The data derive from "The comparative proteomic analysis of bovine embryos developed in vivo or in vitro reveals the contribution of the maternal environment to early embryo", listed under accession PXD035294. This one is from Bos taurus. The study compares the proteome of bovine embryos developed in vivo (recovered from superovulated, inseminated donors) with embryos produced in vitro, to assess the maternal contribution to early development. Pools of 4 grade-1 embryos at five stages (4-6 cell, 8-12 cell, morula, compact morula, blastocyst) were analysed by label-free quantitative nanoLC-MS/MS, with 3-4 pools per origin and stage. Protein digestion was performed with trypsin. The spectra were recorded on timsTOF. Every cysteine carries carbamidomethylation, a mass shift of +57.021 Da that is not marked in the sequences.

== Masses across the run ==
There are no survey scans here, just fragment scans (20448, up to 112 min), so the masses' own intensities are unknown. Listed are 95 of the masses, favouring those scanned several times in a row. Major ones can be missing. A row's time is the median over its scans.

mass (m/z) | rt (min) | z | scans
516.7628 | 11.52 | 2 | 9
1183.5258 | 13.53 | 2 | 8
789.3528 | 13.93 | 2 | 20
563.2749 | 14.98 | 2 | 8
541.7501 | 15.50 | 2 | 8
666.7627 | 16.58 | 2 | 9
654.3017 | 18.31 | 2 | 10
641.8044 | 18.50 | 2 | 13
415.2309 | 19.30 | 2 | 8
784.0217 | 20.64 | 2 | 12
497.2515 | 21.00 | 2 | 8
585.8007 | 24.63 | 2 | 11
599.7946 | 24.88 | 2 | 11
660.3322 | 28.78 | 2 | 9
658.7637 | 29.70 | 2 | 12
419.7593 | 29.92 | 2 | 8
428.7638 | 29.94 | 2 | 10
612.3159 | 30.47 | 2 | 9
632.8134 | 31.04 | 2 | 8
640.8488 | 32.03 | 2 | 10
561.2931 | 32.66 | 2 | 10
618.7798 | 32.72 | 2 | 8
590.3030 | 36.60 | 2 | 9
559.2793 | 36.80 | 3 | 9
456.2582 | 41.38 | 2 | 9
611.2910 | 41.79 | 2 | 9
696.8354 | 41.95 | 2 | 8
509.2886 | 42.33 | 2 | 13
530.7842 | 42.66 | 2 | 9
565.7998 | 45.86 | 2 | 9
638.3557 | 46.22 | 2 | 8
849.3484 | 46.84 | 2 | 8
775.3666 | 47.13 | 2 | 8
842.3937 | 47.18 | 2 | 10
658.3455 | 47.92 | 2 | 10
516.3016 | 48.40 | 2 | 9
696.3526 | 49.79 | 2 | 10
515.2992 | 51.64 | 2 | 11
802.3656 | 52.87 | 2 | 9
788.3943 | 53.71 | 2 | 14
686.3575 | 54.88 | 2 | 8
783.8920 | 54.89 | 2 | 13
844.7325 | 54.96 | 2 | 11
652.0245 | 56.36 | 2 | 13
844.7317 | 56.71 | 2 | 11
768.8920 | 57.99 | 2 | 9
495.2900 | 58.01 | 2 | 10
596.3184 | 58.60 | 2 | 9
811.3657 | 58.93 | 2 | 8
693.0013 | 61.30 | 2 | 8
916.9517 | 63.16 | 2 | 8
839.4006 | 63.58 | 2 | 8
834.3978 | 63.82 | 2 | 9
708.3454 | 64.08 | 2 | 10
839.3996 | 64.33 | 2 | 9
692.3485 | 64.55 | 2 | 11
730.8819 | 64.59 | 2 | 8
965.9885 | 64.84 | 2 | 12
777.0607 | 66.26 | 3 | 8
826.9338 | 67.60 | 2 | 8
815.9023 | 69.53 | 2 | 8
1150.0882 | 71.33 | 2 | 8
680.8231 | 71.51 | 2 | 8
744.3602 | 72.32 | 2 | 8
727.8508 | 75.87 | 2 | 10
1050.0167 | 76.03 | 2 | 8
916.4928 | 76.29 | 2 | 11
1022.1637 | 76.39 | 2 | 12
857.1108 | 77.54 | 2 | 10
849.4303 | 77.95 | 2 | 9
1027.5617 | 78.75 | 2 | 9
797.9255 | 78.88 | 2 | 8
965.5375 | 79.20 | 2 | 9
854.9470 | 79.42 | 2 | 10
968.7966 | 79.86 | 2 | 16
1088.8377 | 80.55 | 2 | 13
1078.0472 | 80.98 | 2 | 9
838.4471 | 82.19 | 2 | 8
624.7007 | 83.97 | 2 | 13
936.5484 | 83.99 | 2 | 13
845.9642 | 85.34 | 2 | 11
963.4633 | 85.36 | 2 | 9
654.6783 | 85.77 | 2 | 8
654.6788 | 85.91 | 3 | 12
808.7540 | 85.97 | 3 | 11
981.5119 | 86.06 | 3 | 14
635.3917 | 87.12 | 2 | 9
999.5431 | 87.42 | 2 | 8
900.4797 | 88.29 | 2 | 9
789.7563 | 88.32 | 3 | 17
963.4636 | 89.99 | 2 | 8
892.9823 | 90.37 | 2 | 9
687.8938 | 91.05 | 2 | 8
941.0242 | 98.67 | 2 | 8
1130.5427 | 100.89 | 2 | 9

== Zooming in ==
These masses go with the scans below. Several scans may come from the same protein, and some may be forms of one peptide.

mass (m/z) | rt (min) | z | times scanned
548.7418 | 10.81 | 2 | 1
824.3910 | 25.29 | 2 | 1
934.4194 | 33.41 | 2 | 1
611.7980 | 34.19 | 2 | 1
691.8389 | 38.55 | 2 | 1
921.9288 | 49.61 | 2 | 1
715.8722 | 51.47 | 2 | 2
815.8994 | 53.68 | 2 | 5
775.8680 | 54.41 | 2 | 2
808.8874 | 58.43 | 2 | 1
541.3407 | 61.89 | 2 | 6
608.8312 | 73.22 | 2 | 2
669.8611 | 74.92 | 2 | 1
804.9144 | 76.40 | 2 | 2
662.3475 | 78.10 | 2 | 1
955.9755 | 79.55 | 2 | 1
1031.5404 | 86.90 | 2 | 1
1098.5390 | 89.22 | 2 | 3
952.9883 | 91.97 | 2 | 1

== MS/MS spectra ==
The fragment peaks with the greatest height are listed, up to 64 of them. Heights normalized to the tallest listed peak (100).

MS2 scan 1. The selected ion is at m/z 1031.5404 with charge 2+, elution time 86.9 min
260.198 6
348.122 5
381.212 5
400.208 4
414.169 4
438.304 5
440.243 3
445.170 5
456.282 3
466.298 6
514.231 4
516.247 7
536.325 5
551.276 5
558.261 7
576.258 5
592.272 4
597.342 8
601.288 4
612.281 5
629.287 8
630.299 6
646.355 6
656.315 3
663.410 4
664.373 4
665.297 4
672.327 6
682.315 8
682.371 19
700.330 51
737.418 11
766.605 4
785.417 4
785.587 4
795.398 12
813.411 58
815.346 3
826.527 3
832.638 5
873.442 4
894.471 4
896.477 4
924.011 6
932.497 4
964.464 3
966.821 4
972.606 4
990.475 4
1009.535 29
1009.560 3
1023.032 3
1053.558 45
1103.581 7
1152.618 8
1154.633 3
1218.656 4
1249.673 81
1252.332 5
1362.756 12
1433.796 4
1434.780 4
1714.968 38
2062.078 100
Plausible peptides:
- SEMPLAALPVPGEEGNPLLK - 0.90
Matched peaks: 260.198 = y2, 348.122 = b3, 445.170 = b4, 466.298 = int. PLAAL, 558.261 = b5, 629.287 = b6, 682.315 = b7-H2O, 700.330 = b7, 785.417 = a8, 795.398 = b8-H2O, 813.411 = b8, 1009.535 = b10, 1023.032 = precursor-NH3²⁺, 1053.558 = y10, 1152.618 = y11, 1249.673 = y12, 1362.756 = y13, 1433.796 = y14, 1714.968 = y17, 2062.078 = precursor

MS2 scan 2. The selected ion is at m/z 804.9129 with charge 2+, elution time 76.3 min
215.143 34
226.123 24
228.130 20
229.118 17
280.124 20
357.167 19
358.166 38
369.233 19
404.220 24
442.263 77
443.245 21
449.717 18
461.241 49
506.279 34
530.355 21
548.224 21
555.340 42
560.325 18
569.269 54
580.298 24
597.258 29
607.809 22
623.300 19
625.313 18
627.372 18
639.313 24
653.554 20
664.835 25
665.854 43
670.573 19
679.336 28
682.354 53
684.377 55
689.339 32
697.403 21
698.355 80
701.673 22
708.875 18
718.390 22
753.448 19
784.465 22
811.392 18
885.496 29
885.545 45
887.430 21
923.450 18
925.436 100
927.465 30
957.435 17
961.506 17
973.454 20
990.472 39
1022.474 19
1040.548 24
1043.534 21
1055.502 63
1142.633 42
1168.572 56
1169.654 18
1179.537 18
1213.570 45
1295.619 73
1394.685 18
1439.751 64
Plausible peptides:
- TIVQLENELFQM[+15.9949]K - 0.99
Matched peaks: 442.263 = b4, 555.340 = b5, 569.269 = y4, 639.313 = y10-H2O²⁺, 682.354 = y5, 684.377 = b6, 689.339 = y11-NH3²⁺, 811.392 = y6, 925.436 = y7, 927.465 = b8, 1040.548 = b9, 1295.619 = y10, 1394.685 = y11

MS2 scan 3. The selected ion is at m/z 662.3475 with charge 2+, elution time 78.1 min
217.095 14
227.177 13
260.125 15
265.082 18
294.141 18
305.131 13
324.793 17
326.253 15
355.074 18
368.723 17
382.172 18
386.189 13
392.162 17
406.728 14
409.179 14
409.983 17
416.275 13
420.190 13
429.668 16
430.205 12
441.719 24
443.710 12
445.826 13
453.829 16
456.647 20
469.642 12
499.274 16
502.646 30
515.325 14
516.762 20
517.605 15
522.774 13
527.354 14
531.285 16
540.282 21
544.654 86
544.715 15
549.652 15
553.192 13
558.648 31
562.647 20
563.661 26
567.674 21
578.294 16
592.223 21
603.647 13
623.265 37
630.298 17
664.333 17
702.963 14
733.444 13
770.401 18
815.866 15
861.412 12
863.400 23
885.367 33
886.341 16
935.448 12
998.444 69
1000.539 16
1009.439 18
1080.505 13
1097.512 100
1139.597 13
Plausible peptides:
- LLVLDFDVDM[+15.9949]K - 0.99
Matched peaks: 227.177 = b2, 409.179 = y3, 623.265 = y5, 885.367 = y7, 998.444 = y8, 1080.505 = y9-NH3, 1097.512 = y9

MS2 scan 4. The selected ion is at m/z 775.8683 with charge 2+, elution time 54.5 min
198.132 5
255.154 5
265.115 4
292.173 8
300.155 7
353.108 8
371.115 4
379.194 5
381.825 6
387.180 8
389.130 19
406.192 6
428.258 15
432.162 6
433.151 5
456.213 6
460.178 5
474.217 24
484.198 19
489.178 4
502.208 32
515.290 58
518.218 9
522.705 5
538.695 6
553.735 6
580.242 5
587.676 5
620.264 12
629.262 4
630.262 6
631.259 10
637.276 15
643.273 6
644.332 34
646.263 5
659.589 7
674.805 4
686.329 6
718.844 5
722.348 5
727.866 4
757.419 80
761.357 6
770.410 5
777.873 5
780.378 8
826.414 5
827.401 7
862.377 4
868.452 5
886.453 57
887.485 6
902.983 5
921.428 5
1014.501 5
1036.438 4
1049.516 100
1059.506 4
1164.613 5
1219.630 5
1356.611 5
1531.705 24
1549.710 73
Plausible peptides:
- SDEGLYELESPGVR - 0.99
Matched peaks: 300.155 = int. EGL, 371.115 = b4-H2O, 389.130 = b4, 406.192 = int. LYE, 428.258 = y4, 474.217 = a5, 484.198 = b5-H2O, 502.208 = b5, 515.290 = y5, 644.332 = y6, 757.419 = y7, 868.452 = y8-H2O, 886.453 = y8, 1036.438 = b9, 1049.516 = y9, 1219.630 = y11

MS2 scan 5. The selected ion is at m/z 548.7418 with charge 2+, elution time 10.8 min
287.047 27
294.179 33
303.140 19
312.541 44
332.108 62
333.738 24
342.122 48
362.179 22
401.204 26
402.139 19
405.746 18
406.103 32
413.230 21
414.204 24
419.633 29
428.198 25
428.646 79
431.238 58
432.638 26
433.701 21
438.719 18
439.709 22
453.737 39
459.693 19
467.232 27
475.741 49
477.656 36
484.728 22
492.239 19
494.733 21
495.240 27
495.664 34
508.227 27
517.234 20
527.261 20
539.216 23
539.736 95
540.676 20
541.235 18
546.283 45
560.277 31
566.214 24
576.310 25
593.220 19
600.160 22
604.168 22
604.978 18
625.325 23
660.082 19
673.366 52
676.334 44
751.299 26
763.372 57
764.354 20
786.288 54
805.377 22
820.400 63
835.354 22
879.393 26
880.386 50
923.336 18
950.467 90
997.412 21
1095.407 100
Plausible peptides:
- EM[+15.9949]M[+15.9949]LEHFK - 0.99
Matched peaks: 294.179 = y2, 406.103 = b3-H2O, 413.230 = y3-H2O, 414.204 = y3-NH3, 431.238 = y3, 539.736 = precursor-H2O²⁺, 560.277 = y4, 673.366 = y5, 820.400 = y6

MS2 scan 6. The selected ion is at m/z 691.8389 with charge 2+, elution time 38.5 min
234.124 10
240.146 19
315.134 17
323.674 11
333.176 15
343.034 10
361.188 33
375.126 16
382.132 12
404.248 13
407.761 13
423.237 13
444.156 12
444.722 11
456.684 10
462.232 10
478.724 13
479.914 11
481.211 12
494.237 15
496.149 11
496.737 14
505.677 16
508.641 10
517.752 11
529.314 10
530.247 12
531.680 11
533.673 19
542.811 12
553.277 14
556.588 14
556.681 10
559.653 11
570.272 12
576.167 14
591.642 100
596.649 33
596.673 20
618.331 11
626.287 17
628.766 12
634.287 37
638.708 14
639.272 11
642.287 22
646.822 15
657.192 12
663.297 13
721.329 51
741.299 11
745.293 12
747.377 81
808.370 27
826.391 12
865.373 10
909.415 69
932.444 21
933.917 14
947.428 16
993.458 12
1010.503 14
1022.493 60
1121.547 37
Plausible peptides:
- NFVITSSDDGTVK - 0.99
Matched peaks: 234.124 = a2, 361.188 = b3, 404.248 = y4, 721.329 = y7, 808.370 = y8, 909.415 = y9, 1022.493 = y10, 1121.547 = y11

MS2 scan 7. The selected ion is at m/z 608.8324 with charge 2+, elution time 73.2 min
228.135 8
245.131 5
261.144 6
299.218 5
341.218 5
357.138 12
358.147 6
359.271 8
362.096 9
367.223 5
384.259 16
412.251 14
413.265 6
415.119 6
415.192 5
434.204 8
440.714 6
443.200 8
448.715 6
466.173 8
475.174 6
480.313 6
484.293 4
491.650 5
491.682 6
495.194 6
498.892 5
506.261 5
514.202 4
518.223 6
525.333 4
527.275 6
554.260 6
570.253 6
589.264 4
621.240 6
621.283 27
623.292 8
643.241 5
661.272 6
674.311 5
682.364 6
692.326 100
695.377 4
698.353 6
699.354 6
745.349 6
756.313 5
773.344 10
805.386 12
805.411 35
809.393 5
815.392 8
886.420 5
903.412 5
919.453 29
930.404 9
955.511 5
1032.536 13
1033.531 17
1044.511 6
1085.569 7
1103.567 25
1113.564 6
Plausible peptides:
- LALNIADDMLK - 0.99
Matched peaks: 228.135 = int. LN, 245.131 = int. ML, 341.218 = int. LNI, 384.259 = a4, 412.251 = b4, 506.261 = y4, 525.333 = b5, 621.283 = y5, 674.311 = y6-H2O, 692.326 = y6, 805.411 = y7, 809.393 = b8-NH3, 919.453 = y8, 1032.536 = y9, 1085.569 = y10-H2O, 1103.567 = y10

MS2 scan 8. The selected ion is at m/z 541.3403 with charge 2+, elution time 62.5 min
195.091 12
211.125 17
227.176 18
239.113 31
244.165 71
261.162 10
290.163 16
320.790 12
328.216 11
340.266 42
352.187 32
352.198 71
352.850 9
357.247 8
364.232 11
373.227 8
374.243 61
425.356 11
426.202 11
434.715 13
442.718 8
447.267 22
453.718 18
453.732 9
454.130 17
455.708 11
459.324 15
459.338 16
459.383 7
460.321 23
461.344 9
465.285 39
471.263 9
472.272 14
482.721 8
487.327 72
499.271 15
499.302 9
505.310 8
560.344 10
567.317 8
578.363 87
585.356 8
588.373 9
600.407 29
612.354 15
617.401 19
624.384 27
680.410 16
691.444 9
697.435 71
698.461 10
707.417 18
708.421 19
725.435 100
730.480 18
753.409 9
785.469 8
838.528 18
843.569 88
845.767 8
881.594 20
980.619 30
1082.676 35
Plausible peptides:
- THILLFLPK - 0.99
Matched peaks: 227.176 = int. IL, 239.113 = b2, 244.165 = y2, 352.198 = b3, 357.247 = y3, 364.232 = int. HIL, 374.243 = int. LLF, 447.267 = b4-H2O, 465.285 = b4, 487.327 = int. ILLF, 578.363 = b5, 617.401 = y5, 697.435 = a6, 707.417 = b6-H2O, 725.435 = b6, 730.480 = y6, 838.528 = b7, 843.569 = y7, 980.619 = y8

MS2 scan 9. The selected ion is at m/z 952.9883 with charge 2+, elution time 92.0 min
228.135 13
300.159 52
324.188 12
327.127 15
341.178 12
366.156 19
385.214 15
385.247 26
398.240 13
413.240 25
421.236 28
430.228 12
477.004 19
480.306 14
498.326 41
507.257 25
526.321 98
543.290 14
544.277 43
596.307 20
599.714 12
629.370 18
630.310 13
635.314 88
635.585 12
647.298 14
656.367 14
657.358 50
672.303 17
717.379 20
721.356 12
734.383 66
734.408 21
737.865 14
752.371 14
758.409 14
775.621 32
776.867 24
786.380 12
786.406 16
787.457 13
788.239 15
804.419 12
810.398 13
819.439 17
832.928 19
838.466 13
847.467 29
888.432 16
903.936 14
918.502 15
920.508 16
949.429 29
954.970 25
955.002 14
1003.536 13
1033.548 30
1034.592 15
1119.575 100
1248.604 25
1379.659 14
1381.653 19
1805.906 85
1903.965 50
Plausible peptides:
- ALDLLMESNAIVQSMAAK - 0.99
Matched peaks: 398.240 = int. NAIV, 413.240 = b4, 498.326 = a5, 507.257 = y5, 526.321 = b5, 629.370 = a6, 635.314 = y6, 657.358 = b6, 734.383 = y7, 737.865 = y14-H2O²⁺, 758.409 = a7, 786.406 = b7, 847.467 = y8, 918.502 = y9, 1119.575 = y11, 1379.659 = y13

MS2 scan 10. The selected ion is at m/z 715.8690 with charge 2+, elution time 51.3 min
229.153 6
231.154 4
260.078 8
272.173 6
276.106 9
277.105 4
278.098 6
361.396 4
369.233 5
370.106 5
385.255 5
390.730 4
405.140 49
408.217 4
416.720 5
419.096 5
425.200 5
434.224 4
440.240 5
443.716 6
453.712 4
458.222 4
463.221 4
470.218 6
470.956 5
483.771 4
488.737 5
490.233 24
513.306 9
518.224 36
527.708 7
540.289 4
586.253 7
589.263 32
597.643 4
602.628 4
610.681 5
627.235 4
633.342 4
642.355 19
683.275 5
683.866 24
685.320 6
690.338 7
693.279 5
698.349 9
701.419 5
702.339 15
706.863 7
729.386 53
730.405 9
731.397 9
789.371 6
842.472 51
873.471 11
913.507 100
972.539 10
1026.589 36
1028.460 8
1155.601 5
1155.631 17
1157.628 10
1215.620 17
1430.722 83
Plausible peptides:
- M[+15.9949]QELALSEGALPR - 0.99
Matched peaks: 272.173 = y2, 276.106 = b2, 385.255 = y3, 405.140 = b3, 490.233 = a4, 513.306 = y5, 518.224 = b4, 589.263 = b5, 633.342 = y12-H2O²⁺, 642.355 = y6, 683.866 = precursor-CH4SO²⁺, 685.320 = b6-NH3, 702.339 = b6, 706.863 = precursor-H2O²⁺, 729.386 = y7, 789.371 = b7, 842.472 = y8, 913.507 = y9, 1026.589 = y10, 1028.460 = b10-H2O, 1155.631 = y11, 1430.722 = precursor

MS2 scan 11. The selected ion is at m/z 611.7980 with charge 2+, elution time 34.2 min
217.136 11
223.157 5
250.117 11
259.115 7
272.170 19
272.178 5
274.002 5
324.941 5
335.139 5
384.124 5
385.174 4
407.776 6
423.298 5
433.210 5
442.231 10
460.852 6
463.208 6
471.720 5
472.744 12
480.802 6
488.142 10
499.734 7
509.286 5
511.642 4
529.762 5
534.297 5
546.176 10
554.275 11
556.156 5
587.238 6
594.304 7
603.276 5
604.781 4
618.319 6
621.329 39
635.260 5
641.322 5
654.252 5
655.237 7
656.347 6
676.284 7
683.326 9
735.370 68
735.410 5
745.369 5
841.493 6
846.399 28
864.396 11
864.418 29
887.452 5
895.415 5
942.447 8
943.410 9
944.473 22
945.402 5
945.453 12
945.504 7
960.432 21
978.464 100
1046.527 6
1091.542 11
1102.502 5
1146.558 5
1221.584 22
Plausible peptides:
- MLNENSYVPR - 0.99
Matched peaks: 217.136 = a2, 272.170 = y2, 534.297 = y4, 603.276 = precursor-NH3²⁺, 621.329 = y5, 735.370 = y6, 846.399 = y7-H2O, 864.418 = y7, 960.432 = y8-H2O, 978.464 = y8, 1091.542 = y9

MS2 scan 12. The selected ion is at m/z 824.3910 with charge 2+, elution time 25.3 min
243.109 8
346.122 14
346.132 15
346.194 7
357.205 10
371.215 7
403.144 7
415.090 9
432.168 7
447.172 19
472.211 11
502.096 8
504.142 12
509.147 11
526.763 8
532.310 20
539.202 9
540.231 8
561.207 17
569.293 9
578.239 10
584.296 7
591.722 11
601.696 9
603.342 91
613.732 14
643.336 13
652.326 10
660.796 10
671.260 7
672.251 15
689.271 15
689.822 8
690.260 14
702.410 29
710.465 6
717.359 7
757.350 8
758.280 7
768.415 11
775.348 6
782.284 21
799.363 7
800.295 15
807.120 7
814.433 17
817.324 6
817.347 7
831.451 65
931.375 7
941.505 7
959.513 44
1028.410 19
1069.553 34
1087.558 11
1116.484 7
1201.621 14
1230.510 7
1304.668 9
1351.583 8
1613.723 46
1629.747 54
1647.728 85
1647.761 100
Plausible peptides:
- SEETNQQEVANSLAK - 0.99
Matched peaks: 243.109 = int. NQ, 346.122 = b3, 447.172 = b4, 472.211 = int. TNQQ, 532.310 = y5, 561.207 = b5, 603.342 = y6, 671.260 = b6-H2O, 672.251 = b6-NH3, 689.271 = b6, 702.410 = y7, 800.295 = b7-NH3, 814.433 = y8-NH3, 817.324 = b7, 831.451 = y8, 941.505 = y9-H2O, 959.513 = y9, 1028.410 = b9-NH3, 1069.553 = y10-H2O, 1087.558 = y10, 1116.484 = b10, 1201.621 = y11, 1230.510 = b11

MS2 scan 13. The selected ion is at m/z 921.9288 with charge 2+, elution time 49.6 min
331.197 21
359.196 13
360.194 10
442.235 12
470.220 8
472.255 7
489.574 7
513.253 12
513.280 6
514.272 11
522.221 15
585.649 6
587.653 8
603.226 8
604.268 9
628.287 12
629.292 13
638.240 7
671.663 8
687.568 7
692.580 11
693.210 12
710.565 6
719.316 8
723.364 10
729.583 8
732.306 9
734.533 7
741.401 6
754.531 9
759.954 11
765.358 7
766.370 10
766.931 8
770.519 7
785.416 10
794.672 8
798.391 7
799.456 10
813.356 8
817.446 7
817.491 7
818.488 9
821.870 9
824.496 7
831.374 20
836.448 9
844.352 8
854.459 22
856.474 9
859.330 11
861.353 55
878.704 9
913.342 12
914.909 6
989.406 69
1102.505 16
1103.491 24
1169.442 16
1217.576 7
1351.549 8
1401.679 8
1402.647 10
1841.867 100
Plausible peptides:
- AIEQADLLQEEDESPR - 0.90
Matched peaks: 442.235 = b4, 628.287 = b6, 723.364 = b7-H2O, 732.306 = y6, 765.358 = y13²⁺, 836.448 = b8-H2O, 854.459 = b8, 861.353 = y7, 989.406 = y8, 1102.505 = y9

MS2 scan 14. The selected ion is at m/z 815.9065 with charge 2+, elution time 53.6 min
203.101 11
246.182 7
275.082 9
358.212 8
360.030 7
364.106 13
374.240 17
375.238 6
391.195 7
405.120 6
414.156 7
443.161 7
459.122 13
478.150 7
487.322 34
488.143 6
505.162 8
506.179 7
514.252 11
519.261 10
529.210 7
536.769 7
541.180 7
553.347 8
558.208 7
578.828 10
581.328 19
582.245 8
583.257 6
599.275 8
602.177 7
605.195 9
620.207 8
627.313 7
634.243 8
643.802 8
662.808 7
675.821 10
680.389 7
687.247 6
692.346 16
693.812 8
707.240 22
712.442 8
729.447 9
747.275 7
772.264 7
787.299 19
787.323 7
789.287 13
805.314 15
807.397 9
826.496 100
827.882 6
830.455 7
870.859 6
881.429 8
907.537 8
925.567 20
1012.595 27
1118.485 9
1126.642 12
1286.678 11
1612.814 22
Plausible peptides:
- TENCNSVPELIQVK - 0.99
Matched peaks: 203.101 = a2, 246.182 = y2, 275.082 = int. NC, 374.240 = y3, 487.322 = y4, 488.143 = b4-NH3, 505.162 = b4, 581.328 = int. PELIQ, 602.177 = b5-NH3, 692.346 = y12-NH3²⁺, 729.447 = y6, 787.299 = b7-H2O, 805.314 = b7, 807.397 = precursor-NH3²⁺, 826.496 = y7, 925.567 = y8, 1012.595 = y9, 1126.642 = y10, 1286.678 = y11

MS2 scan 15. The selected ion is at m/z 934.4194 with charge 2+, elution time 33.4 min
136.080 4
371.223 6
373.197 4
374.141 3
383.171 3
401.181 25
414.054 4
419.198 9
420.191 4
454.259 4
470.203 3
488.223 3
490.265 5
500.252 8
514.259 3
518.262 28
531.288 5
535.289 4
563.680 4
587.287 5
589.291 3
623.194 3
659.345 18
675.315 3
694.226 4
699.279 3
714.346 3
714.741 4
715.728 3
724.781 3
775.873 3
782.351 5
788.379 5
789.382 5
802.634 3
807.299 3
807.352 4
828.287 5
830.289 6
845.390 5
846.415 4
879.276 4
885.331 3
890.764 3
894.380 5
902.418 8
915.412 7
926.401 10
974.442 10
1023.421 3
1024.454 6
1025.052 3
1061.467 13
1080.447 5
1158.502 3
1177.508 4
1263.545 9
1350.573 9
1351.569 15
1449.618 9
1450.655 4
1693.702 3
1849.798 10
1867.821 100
Plausible peptides:
- AM[+15.9949]SLVSSDSEGEQNELR - 0.99
Matched peaks: 401.181 = b4-H2O, 419.198 = b4, 490.265 = a5, 500.252 = b5-H2O, 514.259 = y4-NH3, 518.262 = b5, 531.288 = y4, 587.287 = b6-H2O, 659.345 = y5, 788.379 = y6, 807.352 = b8, 845.390 = y7, 894.380 = b9, 902.418 = precursor-CH4SO²⁺, 974.442 = y8, 1023.421 = b10, 1061.467 = y9, 1080.447 = b11, 1158.502 = y10-H2O, 1263.545 = y11, 1350.573 = y12, 1449.618 = y13, 1693.702 = b16, 1867.821 = precursor

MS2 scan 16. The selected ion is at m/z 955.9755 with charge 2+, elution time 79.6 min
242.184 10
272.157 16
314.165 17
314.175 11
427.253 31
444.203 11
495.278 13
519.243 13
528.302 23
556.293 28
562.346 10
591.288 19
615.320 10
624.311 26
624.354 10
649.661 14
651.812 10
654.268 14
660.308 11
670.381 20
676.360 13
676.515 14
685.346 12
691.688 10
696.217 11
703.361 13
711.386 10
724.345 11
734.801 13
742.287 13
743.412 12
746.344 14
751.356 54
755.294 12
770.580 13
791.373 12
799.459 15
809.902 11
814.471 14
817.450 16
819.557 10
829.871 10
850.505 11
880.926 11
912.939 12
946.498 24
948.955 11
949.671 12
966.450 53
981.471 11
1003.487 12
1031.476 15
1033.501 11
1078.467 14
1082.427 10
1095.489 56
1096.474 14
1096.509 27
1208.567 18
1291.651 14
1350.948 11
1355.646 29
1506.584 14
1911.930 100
Plausible peptides:
- AELLEFLESQQESM[+15.9949]IK - 0.90
Matched peaks: 242.184 = y2-H2O, 314.165 = b3, 427.253 = b4, 519.243 = int. EFLE, 528.302 = a5, 556.293 = b5, 685.346 = b6-H2O, 703.361 = b6, 751.356 = y6, 966.450 = y8, 1078.467 = y9-NH3, 1095.489 = y9, 1208.567 = y10, 1291.651 = y11-CH4SO, 1355.646 = y11

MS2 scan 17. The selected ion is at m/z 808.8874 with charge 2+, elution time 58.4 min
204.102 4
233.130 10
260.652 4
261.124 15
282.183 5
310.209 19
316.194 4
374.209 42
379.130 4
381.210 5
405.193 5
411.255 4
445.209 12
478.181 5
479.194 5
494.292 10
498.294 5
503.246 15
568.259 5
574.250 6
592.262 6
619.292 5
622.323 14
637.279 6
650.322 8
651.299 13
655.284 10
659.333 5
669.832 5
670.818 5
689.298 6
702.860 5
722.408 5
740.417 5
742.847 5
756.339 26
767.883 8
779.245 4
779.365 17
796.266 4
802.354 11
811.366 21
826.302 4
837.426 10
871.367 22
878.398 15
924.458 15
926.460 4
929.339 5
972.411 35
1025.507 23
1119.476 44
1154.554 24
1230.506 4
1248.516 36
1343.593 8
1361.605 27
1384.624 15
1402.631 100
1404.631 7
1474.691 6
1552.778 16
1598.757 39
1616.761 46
Plausible peptides:
- TITM[+15.9949]ETSDDLLFSK - 0.99
Matched peaks: 381.210 = y3, 445.209 = b4-H2O, 494.292 = y4, 574.250 = b5-H2O, 592.262 = b5, 619.292 = y11-CH4SO²⁺, 651.299 = y11²⁺, 722.408 = y6, 837.426 = y7, 924.458 = y8, 1025.507 = y9, 1154.554 = y10, 1384.624 = y12-H2O, 1402.631 = y12, 1616.761 = precursor

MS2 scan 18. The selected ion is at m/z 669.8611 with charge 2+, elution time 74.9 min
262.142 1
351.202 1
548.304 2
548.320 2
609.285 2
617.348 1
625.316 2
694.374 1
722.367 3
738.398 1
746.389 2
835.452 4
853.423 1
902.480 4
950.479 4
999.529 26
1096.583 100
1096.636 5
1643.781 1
Plausible peptides:
- IEPQRYYELK - 0.50
Matched peaks: 950.479 = b7, 999.529 = y7, 1096.583 = y8

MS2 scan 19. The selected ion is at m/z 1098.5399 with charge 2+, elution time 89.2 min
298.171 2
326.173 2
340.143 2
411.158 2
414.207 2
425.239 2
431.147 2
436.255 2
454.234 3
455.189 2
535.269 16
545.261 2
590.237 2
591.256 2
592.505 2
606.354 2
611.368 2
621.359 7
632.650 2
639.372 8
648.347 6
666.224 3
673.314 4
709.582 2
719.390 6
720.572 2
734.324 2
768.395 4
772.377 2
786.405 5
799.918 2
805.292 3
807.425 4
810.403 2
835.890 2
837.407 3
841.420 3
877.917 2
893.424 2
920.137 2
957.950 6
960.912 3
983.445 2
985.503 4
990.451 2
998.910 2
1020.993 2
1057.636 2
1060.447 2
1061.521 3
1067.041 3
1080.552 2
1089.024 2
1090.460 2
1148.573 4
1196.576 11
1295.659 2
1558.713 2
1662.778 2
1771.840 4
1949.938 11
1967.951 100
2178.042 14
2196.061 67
Plausible peptides:
- DIPVTIM[+15.9949]DVFDQSALSTEAK - 0.99
Matched peaks: 298.171 = a3, 326.173 = b3, 425.239 = b4, 535.269 = y5, 621.359 = b6-H2O, 639.372 = b6, 648.347 = y6, 719.390 = y7, 768.395 = b7-H2O, 786.405 = b7, 835.890 = y15²⁺, 877.917 = y16-NH3²⁺, 1196.576 = y11, 1295.659 = y12, 1771.840 = y16, 1949.938 = y18-H2O, 1967.951 = y18, 2196.061 = precursor

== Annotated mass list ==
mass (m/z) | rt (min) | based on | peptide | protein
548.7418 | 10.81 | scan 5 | EM[+15.9949]M[+15.9949]LEHFK | DNAJC13
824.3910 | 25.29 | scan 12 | SEETNQQEVANSLAK | DNAJC13
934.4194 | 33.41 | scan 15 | AM[+15.9949]SLVSSDSEGEQNELR | ITPR1
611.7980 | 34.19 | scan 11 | MLNENSYVPR | TFRC
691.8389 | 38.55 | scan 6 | NFVITSSDDGTVK | FBXW7
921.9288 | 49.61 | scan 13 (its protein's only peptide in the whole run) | AIEQADLLQEEDESPR | AP1S1 (rests on one peptide)
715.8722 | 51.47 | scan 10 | M[+15.9949]QELALSEGALPR | DNAJC13
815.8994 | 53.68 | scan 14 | TENCNSVPELIQVK | SLC1A5
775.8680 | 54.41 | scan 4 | SDEGLYELESPGVR | CD58
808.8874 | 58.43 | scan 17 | TITM[+15.9949]ETSDDLLFSK | DNAJC13
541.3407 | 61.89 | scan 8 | THILLFLPK | P4HB
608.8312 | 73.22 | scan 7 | LALNIADDMLK | GCAT
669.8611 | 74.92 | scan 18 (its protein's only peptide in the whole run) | IEPQRYYELK (only a guess) | SNIP1, if the peptide is right (rests on one peptide)
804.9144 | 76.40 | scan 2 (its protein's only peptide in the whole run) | TIVQLENELFQM[+15.9949]K | BCAS2 (rests on one peptide)
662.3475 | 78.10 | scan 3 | LLVLDFDVDM[+15.9949]K | FBXW7
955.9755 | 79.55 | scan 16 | AELLEFLESQQESM[+15.9949]IK | DNAJC13
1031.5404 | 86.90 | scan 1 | SEMPLAALPVPGEEGNPLLK | SLC1A5
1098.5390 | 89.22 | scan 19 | DIPVTIM[+15.9949]DVFDQSALSTEAK | SPG21
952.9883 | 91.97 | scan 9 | ALDLLMESNAIVQSMAAK | GCAT

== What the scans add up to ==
- Scans 1 and 14: 2 peptides of Neutral amino acid transporter B(0) (SLC1A5, Q95JC7). These scans cover residues 488-521 of its 539 residues.
- Scans 3 and 6: 2 peptides of F-box/WD repeat-containing protein 7 (FBXW7, F1MNN4). These scans cover residues 634-646 and 696-706 of its 706 residues.
- Scans 5, 10, 12, 16 and 17: 5 peptides of DnaJ heat shock protein family (Hsp40) member C13 (DNAJC13, A0AAA9SZH0). These scans cover residues 659-671, 1460-1473, 1625-1639, 1709-1724 and 2003-2010 of its 2302 residues.
- Scans 7 and 9: 2 peptides of 2-amino-3-ketobutyrate coenzyme A ligase, mitochondrial (GCAT, Q0P5L8). These scans cover residues 309-326 and 358-368 of its 419 residues.